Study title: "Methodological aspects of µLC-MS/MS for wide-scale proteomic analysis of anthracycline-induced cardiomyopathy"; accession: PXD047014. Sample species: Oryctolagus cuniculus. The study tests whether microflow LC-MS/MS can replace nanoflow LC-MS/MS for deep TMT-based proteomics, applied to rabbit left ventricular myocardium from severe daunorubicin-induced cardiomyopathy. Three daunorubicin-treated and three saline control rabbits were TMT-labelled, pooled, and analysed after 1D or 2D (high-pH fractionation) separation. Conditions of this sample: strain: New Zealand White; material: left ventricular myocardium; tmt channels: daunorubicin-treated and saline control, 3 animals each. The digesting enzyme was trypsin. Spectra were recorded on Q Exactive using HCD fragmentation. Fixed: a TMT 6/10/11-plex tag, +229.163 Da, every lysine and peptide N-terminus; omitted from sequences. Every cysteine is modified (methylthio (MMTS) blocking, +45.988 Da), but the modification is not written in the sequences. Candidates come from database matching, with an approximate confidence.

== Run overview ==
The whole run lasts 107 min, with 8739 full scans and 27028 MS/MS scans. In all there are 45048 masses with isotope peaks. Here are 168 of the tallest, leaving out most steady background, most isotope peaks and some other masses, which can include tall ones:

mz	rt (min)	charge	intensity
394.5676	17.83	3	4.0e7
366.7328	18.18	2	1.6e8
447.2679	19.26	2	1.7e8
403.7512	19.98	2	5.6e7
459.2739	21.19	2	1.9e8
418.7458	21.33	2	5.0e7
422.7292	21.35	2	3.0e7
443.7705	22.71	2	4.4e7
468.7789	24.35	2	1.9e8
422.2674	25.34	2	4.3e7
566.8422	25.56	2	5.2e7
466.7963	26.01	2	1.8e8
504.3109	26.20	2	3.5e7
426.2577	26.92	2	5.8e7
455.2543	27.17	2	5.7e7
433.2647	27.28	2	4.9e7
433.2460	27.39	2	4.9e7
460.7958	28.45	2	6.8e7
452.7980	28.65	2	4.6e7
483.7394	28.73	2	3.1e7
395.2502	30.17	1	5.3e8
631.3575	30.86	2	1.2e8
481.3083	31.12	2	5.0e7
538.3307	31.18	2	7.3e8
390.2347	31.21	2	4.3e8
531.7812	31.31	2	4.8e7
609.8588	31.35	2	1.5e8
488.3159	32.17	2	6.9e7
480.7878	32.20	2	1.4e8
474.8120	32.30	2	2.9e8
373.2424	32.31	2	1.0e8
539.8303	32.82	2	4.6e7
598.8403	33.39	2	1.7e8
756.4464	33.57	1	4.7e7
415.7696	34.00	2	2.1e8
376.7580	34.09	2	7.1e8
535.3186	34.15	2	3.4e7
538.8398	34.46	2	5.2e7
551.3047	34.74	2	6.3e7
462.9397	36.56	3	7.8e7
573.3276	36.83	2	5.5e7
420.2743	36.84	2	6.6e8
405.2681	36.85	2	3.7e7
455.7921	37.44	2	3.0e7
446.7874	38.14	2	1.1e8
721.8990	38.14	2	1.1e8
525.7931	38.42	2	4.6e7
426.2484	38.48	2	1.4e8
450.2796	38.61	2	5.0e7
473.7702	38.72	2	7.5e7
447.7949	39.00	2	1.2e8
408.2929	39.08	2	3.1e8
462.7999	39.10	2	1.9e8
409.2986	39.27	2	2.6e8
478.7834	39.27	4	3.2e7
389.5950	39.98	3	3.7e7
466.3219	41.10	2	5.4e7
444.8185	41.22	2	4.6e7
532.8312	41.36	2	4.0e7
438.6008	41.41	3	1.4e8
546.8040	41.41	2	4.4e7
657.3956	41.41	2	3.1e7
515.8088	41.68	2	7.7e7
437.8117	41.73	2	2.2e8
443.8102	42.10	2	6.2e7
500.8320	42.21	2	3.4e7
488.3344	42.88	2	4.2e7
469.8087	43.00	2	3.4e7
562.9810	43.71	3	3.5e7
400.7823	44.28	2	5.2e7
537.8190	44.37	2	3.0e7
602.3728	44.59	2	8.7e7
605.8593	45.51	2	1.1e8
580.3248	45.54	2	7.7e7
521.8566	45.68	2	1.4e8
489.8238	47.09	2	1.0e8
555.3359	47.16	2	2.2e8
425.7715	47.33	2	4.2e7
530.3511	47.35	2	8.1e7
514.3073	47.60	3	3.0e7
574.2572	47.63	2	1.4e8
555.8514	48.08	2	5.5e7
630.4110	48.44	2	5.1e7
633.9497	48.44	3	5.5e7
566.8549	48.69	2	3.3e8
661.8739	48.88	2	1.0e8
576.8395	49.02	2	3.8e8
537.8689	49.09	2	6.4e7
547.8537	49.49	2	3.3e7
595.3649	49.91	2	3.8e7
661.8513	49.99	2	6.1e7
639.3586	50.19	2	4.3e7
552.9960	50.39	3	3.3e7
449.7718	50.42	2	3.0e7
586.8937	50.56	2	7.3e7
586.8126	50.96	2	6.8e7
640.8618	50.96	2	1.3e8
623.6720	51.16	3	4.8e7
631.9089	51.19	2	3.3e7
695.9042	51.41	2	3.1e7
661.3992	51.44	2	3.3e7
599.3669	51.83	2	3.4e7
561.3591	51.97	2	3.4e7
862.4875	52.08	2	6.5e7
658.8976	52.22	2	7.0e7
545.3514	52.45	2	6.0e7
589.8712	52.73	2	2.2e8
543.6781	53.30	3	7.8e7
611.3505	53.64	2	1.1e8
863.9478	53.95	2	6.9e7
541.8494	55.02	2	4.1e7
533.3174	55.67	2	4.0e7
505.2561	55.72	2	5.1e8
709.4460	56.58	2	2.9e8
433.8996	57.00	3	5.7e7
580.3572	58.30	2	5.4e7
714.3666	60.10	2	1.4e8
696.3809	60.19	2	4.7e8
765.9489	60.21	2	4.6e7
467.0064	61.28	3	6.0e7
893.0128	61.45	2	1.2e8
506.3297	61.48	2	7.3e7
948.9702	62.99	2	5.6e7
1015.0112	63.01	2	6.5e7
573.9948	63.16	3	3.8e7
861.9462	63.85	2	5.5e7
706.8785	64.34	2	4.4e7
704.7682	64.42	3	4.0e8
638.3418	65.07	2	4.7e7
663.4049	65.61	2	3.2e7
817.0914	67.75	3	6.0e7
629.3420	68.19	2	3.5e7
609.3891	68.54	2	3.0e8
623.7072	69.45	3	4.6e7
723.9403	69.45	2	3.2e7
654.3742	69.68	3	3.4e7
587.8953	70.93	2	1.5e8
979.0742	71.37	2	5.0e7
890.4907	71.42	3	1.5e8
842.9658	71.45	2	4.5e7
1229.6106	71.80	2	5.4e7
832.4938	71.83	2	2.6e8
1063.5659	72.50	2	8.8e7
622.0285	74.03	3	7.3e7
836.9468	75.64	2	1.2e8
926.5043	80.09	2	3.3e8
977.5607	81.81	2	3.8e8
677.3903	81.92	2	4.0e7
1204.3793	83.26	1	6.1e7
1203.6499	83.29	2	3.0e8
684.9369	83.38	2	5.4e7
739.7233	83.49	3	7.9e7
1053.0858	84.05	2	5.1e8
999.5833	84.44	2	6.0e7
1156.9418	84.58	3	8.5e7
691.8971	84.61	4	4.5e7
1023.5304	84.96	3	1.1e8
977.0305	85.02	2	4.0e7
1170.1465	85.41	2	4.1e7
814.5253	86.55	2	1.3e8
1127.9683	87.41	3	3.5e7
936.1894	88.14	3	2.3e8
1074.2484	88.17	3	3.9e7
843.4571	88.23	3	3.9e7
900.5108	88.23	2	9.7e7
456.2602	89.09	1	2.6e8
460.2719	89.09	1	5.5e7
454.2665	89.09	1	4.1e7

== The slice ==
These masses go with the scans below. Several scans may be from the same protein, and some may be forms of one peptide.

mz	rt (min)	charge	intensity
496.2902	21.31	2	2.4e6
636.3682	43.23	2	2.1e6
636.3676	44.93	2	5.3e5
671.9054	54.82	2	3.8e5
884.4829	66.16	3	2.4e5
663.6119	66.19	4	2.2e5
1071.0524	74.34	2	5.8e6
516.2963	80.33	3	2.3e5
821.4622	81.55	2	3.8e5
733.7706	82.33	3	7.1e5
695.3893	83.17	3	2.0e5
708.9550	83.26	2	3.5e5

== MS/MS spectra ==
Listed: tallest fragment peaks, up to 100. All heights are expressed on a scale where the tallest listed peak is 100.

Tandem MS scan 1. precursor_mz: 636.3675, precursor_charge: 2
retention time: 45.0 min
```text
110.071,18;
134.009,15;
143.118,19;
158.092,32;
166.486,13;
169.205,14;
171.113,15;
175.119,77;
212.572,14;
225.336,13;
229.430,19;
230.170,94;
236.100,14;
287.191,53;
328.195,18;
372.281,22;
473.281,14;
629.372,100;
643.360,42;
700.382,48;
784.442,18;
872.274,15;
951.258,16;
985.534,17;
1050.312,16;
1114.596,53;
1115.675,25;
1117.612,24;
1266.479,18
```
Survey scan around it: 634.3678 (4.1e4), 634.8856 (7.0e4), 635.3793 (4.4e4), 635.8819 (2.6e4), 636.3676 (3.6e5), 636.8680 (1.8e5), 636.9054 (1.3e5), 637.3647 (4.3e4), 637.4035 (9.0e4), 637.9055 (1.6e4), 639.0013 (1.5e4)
Fragment annotation: 143.118 is int(GL-CO) | 158.092 is y1-NH3 | 171.113 is int(GL) | 175.119 is y1 | 230.170 is whole tag | 287.191 is b1 | 328.195 is y3-NH3 | 372.281 is a2 | 473.281 is y4 | 629.372 is y6 | 643.360 is b4 | 700.382 is b5 | 985.534 is y9
Call: GLQN[+0.9840]GVQGLR
Confidence: high
From: L-2-hydroxyglutarate dehydrogenase, mitochondrial (L2HGDH, G1T197)

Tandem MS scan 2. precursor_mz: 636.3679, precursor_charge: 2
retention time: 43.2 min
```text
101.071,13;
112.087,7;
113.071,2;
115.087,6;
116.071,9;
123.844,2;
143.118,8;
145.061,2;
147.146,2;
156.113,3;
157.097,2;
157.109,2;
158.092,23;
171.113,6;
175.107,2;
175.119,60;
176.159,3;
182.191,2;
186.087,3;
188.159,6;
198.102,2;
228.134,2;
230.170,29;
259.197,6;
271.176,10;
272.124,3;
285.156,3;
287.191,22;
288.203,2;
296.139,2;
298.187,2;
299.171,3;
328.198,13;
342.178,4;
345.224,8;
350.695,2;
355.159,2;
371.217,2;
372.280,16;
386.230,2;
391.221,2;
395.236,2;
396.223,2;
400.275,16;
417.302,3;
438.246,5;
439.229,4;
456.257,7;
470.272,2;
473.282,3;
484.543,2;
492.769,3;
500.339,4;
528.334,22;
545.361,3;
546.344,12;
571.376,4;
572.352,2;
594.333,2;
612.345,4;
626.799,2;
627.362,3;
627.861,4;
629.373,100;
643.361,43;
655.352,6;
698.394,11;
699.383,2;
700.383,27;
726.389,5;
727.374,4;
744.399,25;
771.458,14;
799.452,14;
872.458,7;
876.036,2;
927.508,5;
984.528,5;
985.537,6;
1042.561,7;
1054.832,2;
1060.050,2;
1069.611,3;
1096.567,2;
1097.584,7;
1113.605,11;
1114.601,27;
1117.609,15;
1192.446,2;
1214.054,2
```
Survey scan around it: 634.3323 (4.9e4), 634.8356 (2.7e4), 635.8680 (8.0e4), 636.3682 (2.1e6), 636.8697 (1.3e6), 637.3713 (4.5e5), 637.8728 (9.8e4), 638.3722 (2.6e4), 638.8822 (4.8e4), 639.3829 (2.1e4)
The same precursor as scan 1, but 2 min earlier. Recurring here: scan 1's b1, b4, b5, y1, y4, y6 and y9.
Fragment annotation: 101.071 is Imm-Q | 112.087 is Imm-R-NH3 | 143.118 is int(GL-CO) | 157.097 is int(GV) | 157.109 is y1-H2O | 158.092 is y1-NH3 | 171.113 is int(GL) | 175.119 is y1 | 186.087 is int(QG) | 228.134 is int(VQ) | 230.170 is whole tag | 259.197 is a1 | 271.176 is y2-NH3 | 272.124 is int(N[+0.9840]GV) | 285.156 is int(GVQ) | 287.191 is b1 | 288.203 is y2 | 299.171 is int(QGL) | 328.198 is y3-NH3 | 342.178 is int(GVQG) | 345.224 is y3 | 372.280 is a2 | 400.275 is b2 | 456.257 is y4-NH3 | 473.282 is y4 | 500.339 is a3 | 528.334 is b3 | 572.352 is y5 | 612.345 is y6-NH3 | 627.362 is precursor-H2O^2 | 627.861 is precursor-H2O^2 iso1 | 629.373 is y6 | 643.361 is b4 | 700.383 is b5 | 727.374 is y7-NH3 | 744.399 is y7 | 771.458 is a6 | 799.452 is b6 | 872.458 is y8 | 927.508 is b7 | 984.528 is b8 | 985.537 is y9
Call: GLQN[+0.9840]GVQGLR
Confidence: high
From: L-2-hydroxyglutarate dehydrogenase, mitochondrial (L2HGDH, G1T197)

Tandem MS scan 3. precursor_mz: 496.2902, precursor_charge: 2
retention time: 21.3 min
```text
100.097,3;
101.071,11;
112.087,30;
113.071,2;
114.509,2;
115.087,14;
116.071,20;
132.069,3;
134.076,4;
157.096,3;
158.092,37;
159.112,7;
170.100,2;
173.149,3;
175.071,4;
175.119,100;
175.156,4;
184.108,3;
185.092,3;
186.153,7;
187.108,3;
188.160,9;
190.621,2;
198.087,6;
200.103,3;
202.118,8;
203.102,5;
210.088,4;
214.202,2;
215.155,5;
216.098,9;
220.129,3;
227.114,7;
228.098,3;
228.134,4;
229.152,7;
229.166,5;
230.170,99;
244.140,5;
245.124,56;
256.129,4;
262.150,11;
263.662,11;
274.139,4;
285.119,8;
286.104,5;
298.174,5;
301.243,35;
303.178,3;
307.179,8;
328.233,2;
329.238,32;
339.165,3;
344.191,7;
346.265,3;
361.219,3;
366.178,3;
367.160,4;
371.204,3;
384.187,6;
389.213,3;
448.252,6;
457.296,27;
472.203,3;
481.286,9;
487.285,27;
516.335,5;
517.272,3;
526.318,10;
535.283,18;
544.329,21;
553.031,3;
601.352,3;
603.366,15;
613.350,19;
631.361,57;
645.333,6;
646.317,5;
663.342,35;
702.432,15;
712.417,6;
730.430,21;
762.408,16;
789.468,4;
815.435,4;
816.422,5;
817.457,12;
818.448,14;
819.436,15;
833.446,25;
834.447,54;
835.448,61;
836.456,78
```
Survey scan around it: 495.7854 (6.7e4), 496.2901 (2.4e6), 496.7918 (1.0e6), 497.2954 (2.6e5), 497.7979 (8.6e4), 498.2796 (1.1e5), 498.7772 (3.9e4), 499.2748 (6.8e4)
Fragment annotation: 101.071 is Imm-Q | 112.087 is Imm-R-NH3 | 158.092 is y1-NH3 | 159.112 is int(SV-CO) | 175.071 is int(SS) | 175.119 is y1 | 187.108 is int(SV) | 198.087 is int(QS-H2O) | 216.098 is int(QS) | 230.170 is whole tag | 244.140 is y2-H2O | 245.124 is y2-NH3 | 256.129 is int(SSV-H2O) | 262.150 is y2 | 274.139 is int(SSV) | 301.243 is a1 | 329.238 is b1 | 344.191 is y3-NH3 | 361.219 is y3 | 448.252 is y4 | 457.296 is b2 | 487.285 is precursor-H2O^2 | 516.335 is a3 | 517.272 is y5-H2O | 526.318 is b3-H2O | 535.283 is y5 | 544.329 is b3 | 603.366 is a4 | 613.350 is b4-H2O | 631.361 is b4 | 645.333 is y6-H2O | 646.317 is y6-NH3 | 663.342 is y6 | 702.432 is a5 | 712.417 is b5-H2O | 730.430 is b5 | 789.468 is a6 | 817.457 is b6
Call: VQSSVSR
Confidence: high
From: Synaptopodin-2 (SYNPO2, G1SW82)

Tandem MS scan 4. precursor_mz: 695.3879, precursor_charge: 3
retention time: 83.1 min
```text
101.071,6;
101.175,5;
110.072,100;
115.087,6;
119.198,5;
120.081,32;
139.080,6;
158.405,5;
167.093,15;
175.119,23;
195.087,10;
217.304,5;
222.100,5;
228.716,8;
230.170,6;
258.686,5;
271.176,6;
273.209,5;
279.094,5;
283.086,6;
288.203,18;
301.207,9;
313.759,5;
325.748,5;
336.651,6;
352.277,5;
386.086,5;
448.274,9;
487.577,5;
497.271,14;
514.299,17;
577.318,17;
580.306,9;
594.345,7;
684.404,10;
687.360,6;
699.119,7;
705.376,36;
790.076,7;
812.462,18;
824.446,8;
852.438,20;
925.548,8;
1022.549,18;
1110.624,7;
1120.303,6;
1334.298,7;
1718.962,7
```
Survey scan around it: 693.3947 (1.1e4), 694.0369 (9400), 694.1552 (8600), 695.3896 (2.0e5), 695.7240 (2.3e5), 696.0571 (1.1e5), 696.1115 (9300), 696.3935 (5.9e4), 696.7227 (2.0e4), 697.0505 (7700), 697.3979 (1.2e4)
Fragment annotation: 101.071 is Imm-Q | 110.072 is Imm-H | 120.081 is Imm-F | 167.093 is int(GH-CO) | 175.119 is y1 | 195.087 is int(GH) | 230.170 is whole tag | 271.176 is y2-NH3 | 273.209 is a1 | 288.203 is y2 | 301.207 is b1 | 448.274 is b2 | 497.271 is y4-NH3 | 514.299 is y4 | 577.318 is b3 | 580.306 is b8^2 | 684.404 is y6 | 687.360 is b4-H2O | 705.376 is b4 | 812.462 is y7 | 824.446 is a5 | 852.438 is b5 | 925.548 is y8 | 1022.549 is b7
Call: AFEQFLGHLQAVPELR
Confidence: high
From: Sorting nexin family member 21 (SNX21, G1U0C1)

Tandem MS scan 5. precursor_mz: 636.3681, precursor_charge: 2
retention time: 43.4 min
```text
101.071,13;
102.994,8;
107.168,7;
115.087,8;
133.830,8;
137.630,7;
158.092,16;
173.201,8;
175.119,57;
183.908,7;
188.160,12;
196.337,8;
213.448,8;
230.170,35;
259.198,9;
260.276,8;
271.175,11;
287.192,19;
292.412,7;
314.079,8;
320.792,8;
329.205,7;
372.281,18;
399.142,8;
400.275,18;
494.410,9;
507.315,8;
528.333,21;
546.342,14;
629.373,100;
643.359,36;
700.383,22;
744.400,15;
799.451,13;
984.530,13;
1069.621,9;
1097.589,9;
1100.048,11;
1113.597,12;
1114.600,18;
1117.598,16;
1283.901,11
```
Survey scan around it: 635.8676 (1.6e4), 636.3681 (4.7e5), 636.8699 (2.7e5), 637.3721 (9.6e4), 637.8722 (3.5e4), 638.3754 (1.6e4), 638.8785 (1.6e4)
The same precursor as scan 2 and at about the same time. The peaks in common include that scan's b3, b4, b5, b6, b8, y1, y6 and y7.
Fragment annotation: 101.071 is Imm-Q | 158.092 is y1-NH3 | 175.119 is y1 | 230.170 is whole tag | 259.198 is a1 | 271.175 is y2-NH3 | 287.192 is b1 | 372.281 is a2 | 400.275 is b2 | 528.333 is b3 | 629.373 is y6 | 643.359 is b4 | 700.383 is b5 | 744.400 is y7 | 799.451 is b6 | 984.530 is b8
Call: GLQN[+0.9840]GVQGLR
Confidence: high
From: L-2-hydroxyglutarate dehydrogenase, mitochondrial (L2HGDH, G1T197)

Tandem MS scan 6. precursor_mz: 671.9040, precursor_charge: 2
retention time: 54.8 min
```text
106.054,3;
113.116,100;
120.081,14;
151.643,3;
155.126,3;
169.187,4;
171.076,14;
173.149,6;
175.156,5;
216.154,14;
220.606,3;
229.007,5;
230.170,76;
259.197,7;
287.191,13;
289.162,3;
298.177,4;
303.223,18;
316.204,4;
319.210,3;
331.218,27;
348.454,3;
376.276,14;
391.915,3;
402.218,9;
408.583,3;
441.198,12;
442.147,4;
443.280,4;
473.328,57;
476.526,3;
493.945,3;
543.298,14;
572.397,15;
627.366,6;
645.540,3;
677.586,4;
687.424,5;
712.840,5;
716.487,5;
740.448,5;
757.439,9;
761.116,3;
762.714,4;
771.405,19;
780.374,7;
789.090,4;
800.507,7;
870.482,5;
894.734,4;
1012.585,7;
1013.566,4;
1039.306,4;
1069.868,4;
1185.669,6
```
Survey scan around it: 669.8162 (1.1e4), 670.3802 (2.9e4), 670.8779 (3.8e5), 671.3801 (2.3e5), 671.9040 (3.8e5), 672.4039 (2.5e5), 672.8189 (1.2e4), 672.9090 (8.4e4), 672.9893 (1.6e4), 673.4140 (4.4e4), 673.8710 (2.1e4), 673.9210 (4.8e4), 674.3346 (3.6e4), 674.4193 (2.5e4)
Fragment annotation: 230.170 is whole tag | 303.223 is a1 | 331.218 is b1 | 376.276 is y1 | 441.198 is int(PDLD) | 473.328 is y2 | 543.298 is b3 | 572.397 is y3 | 687.424 is y4 | 771.405 is b5 | 800.507 is y5 | 870.482 is b6 | 1012.585 is y7
Call: TPDLDVPK
Confidence: high
From: WD repeat-containing protein 44 (WDR44, G1T5T2)

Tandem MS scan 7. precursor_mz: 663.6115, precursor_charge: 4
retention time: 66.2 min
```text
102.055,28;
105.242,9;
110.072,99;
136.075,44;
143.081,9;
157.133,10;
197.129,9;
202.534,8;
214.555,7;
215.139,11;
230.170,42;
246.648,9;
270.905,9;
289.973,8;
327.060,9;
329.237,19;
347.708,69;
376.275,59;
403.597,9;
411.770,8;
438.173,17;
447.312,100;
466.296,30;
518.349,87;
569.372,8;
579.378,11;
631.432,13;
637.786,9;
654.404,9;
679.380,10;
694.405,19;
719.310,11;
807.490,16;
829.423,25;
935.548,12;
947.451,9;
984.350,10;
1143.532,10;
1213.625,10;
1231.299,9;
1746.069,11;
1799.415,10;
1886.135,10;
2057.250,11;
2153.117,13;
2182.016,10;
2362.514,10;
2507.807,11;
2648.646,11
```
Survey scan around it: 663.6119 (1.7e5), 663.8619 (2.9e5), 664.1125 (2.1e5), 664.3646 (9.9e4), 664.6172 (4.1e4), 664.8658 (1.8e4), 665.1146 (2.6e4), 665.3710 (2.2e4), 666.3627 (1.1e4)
Fragment annotation: 102.055 is Imm-E | 110.072 is Imm-H | 136.075 is Imm-Y | 143.081 is int(AA) | 230.170 is whole tag | 329.237 is b1 | 347.708 is b4^2 | 376.275 is y1 | 438.173 is int(HAND) | 447.312 is y2 | 466.296 is b2 | 518.349 is y3 | 579.378 is b3 | 631.432 is y4 | 679.380 is b10^2 | 694.405 is b4 | 807.490 is b5 | 829.423 is b13^2 | 935.548 is b6
Call: VHLDIQVGEHANDYAEIAAK
Confidence: high
From: GOLD domain-containing protein (G1TYN0)

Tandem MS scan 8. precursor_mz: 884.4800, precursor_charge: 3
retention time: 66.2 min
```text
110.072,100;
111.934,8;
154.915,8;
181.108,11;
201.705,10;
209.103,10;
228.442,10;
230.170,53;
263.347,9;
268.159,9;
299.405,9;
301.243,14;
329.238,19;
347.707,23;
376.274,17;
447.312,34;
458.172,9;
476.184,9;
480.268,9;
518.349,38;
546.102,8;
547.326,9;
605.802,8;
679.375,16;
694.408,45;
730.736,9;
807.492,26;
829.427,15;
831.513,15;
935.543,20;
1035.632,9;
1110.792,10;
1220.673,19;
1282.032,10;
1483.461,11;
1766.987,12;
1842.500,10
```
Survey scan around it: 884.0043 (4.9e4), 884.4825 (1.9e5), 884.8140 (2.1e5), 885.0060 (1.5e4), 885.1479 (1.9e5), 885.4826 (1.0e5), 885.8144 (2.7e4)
The same neutral mass as scan 7, in a different charge state and at about the same time. Shared peaks include scan 7's b4^2, b5, b6, b10^2, b13^2, y1, y2 and y3.
Fragment annotation: 110.072 is Imm-H | 181.108 is int(HA-CO) | 209.103 is int(HA) | 230.170 is whole tag | 301.243 is a1 | 329.238 is b1 | 347.707 is b4^2 | 376.274 is y1 | 447.312 is y2 | 518.349 is y3 | 679.375 is b10^2 | 694.408 is b4 | 807.492 is b5 | 829.427 is b13^2 | 831.513 is y6 | 935.543 is b6 | 1220.673 is b9
Call: VHLDIQVGEHANDYAEIAAK
Confidence: high
From: GOLD domain-containing protein (G1TYN0)

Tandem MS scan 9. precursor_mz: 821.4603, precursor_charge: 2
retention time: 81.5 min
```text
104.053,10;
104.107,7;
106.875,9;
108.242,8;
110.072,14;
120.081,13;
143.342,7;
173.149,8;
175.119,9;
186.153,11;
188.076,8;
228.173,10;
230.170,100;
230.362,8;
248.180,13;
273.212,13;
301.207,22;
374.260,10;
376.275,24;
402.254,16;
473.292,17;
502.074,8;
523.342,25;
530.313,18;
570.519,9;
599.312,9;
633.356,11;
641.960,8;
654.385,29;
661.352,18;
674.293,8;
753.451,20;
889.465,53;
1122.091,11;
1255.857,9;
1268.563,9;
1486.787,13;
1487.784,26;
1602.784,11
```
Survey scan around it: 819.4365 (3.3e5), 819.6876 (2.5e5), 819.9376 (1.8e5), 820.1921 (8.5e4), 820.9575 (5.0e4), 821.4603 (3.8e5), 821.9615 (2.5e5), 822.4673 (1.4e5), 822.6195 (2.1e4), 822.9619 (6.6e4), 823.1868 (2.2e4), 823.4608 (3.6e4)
Fragment annotation: 104.053 is Imm-M | 120.081 is Imm-F | 230.170 is whole tag | 273.212 is a1 | 301.207 is b1 | 374.260 is a2 | 376.275 is y1 | 402.254 is b2 | 473.292 is b3 | 523.342 is y2 | 530.313 is b4 | 633.356 is a5 | 654.385 is y3 | 661.352 is b5 | 753.451 is y4 | 889.465 is b7
Call: ATAGMLDVMFK
Confidence: high
From: Lipopolysaccharide-binding protein (LBP, P17454)

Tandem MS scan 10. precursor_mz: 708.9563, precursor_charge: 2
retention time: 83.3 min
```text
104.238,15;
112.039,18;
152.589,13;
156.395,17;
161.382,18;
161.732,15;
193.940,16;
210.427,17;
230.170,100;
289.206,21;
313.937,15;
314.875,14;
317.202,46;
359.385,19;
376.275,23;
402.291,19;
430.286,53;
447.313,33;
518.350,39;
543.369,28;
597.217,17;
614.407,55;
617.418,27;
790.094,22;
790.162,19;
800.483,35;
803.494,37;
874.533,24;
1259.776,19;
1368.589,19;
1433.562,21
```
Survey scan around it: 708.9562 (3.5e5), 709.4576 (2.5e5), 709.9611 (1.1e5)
Fragment annotation: 230.170 is whole tag | 289.206 is a1 | 317.202 is b1 | 376.275 is y1 | 402.291 is a2 | 430.286 is b2 | 447.313 is y2 | 518.350 is y3 | 543.369 is b3 | 614.407 is b4 | 617.418 is y4 | 800.483 is b5 | 803.494 is y5 | 874.533 is y6
Call: SLLAWVAAK
Confidence: high
From: ribonuclease P (PRORP, A0A5F9DHD3)

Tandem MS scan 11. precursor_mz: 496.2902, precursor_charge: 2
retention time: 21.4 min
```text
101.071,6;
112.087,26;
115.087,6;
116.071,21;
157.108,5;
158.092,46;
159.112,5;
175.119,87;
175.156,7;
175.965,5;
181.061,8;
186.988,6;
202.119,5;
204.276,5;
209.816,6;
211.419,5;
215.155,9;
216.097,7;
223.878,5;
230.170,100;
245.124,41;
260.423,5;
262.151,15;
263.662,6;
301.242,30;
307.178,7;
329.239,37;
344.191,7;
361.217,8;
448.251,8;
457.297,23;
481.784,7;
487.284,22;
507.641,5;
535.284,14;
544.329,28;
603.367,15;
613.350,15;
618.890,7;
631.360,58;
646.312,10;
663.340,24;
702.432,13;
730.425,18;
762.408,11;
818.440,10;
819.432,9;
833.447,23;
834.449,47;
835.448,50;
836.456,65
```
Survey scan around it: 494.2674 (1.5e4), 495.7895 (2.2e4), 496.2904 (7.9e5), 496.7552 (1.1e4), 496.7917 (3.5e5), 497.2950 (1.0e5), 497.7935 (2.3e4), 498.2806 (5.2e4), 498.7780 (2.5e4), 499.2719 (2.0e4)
The same precursor as scan 3 and at about the same time. Recurring here: scan 3's b4, b5, y1, y2, y3, y4, y5 and y6.
Fragment annotation: 101.071 is Imm-Q | 112.087 is Imm-R-NH3 | 157.108 is y1-H2O | 158.092 is y1-NH3 | 175.119 is y1 | 216.097 is int(QS) | 230.170 is whole tag | 245.124 is y2-NH3 | 262.151 is y2 | 301.242 is a1 | 329.239 is b1 | 344.191 is y3-NH3 | 361.217 is y3 | 448.251 is y4 | 457.297 is b2 | 487.284 is precursor-H2O^2 | 535.284 is y5 | 544.329 is b3 | 603.367 is a4 | 613.350 is b4-H2O | 631.360 is b4 | 646.312 is y6-NH3 | 663.340 is y6 | 702.432 is a5 | 730.425 is b5
Call: VQSSVSR
Confidence: high
From: Synaptopodin-2 (SYNPO2, G1SW82)

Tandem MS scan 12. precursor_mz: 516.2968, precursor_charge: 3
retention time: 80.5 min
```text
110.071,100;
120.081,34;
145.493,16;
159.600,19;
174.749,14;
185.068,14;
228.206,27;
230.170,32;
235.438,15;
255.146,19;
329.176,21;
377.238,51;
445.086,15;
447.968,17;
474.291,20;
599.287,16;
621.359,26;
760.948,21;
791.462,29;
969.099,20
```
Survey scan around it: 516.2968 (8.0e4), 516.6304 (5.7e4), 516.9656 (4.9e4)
Fragment annotation: 110.071 is Imm-H | 120.081 is Imm-F | 230.170 is whole tag | 255.146 is y2-NH3 | 329.176 is y5^2 | 377.238 is b1 | 474.291 is b2 | 621.359 is b3 | 791.462 is b5
Call: FPFLGVHFTPR
Confidence: high
From: L-2-hydroxyglutarate dehydrogenase, mitochondrial (L2HGDH, G1T197)

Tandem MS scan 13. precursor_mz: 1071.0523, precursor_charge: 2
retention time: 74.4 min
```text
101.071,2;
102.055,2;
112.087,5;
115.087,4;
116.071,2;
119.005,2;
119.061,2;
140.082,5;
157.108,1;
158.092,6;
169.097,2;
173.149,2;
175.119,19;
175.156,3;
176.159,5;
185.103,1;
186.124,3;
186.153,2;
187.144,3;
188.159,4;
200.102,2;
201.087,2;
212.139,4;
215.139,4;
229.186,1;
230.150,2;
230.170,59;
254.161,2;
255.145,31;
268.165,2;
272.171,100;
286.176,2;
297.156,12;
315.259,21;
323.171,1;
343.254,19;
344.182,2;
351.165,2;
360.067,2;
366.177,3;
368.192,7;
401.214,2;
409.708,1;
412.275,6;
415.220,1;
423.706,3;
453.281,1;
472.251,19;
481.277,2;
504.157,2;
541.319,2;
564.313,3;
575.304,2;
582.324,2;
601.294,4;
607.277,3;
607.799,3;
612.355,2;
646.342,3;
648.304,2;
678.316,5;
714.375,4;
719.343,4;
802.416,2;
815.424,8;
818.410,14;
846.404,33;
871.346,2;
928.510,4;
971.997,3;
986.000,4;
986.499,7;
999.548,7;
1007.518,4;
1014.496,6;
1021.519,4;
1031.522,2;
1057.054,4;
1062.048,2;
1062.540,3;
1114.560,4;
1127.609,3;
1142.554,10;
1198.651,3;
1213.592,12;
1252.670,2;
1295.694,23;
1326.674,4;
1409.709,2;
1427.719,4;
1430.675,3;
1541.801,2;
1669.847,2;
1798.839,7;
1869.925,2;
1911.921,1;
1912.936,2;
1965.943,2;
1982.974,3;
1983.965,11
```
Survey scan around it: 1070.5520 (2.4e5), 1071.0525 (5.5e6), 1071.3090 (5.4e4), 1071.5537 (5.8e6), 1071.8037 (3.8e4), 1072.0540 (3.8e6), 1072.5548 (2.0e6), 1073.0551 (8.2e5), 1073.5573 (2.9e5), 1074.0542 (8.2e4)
Fragment annotation: none
Call: no confident match

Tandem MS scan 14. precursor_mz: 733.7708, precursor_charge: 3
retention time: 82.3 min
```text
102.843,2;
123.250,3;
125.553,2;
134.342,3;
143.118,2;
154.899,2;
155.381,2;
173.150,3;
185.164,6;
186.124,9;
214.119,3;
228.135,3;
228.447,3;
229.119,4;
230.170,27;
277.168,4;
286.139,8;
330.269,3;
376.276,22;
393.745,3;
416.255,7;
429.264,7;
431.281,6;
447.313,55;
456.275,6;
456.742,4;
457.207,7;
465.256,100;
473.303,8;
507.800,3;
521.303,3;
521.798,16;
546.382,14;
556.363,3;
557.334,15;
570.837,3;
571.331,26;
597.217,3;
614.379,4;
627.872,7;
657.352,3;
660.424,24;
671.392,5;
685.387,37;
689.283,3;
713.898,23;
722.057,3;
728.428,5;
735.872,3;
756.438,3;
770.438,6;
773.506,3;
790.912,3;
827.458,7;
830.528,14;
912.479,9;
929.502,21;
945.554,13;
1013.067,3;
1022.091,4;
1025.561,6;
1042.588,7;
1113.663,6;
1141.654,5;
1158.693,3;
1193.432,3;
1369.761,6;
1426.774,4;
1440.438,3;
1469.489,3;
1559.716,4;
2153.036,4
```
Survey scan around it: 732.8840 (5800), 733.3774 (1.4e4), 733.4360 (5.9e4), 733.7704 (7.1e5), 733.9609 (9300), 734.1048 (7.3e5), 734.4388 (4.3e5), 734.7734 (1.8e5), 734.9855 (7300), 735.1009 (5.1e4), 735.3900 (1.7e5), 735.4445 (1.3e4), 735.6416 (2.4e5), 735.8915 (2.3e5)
Fragment annotation: 186.124 is int(NV-CO) | 214.119 is int(NV) | 228.135 is int(LN) | 229.119 is int(DI) | 230.170 is whole tag | 277.168 is b3-NH3^2 | 286.139 is int(IDG) | 376.276 is y1 | 447.313 is y2 | 456.275 is b2-NH3 | 456.742 is b6-NH3^2 | 457.207 is int(PPFD) | 465.256 is b6^2 | 473.303 is b2 | 521.798 is b7^2 | 546.382 is y3 | 571.331 is b8^2 | 627.872 is b9^2 | 660.424 is y4 | 685.387 is b10^2 | 713.898 is b11^2 | 770.438 is b12^2 | 773.506 is y5 | 827.458 is b13^2 | 830.528 is y6 | 912.479 is b6-NH3 | 929.502 is b6 | 945.554 is y7 | 1025.561 is b7-NH3 | 1042.588 is b7 | 1113.663 is a8 | 1141.654 is b8 | 1369.761 is b10 | 1426.774 is b11
Call: SRPPFDIVIDGLNVAK
Confidence: high
From: ribonuclease P (PRORP, A0A5F9DHD3)

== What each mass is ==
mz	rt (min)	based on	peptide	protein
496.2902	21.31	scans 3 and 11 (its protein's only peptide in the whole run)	VQSSVSR	SYNPO2 (rests on one peptide)
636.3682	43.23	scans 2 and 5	GLQN[+0.9840]GVQGLR	L2HGDH
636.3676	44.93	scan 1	GLQN[+0.9840]GVQGLR	L2HGDH
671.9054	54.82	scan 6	TPDLDVPK	WDR44
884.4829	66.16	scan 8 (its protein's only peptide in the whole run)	VHLDIQVGEHANDYAEIAAK	GOLD domain-containing protein (G1TYN0) (rests on one peptide)
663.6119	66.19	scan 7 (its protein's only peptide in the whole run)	VHLDIQVGEHANDYAEIAAK	GOLD domain-containing protein (G1TYN0) (rests on one peptide)
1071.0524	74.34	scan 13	no label	-
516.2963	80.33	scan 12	FPFLGVHFTPR	L2HGDH
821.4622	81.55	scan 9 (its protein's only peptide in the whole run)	ATAGMLDVMFK	LBP (rests on one peptide)
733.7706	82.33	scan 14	SRPPFDIVIDGLNVAK	PRORP
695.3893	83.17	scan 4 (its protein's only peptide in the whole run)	AFEQFLGHLQAVPELR	SNX21 (rests on one peptide)
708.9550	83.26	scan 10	SLLAWVAAK	PRORP

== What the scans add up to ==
- Scans 1, 2, 5 and 12: 2 peptides of L-2-hydroxyglutarate dehydrogenase, mitochondrial (L2HGDH, G1T197). These scans cover residues 156-165 and 308-318 of its 463 residues.
- Scans 10 and 14: 2 peptides of ribonuclease P (PRORP, A0A5F9DHD3). These scans cover residues 161-169 and 401-416 of its 595 residues.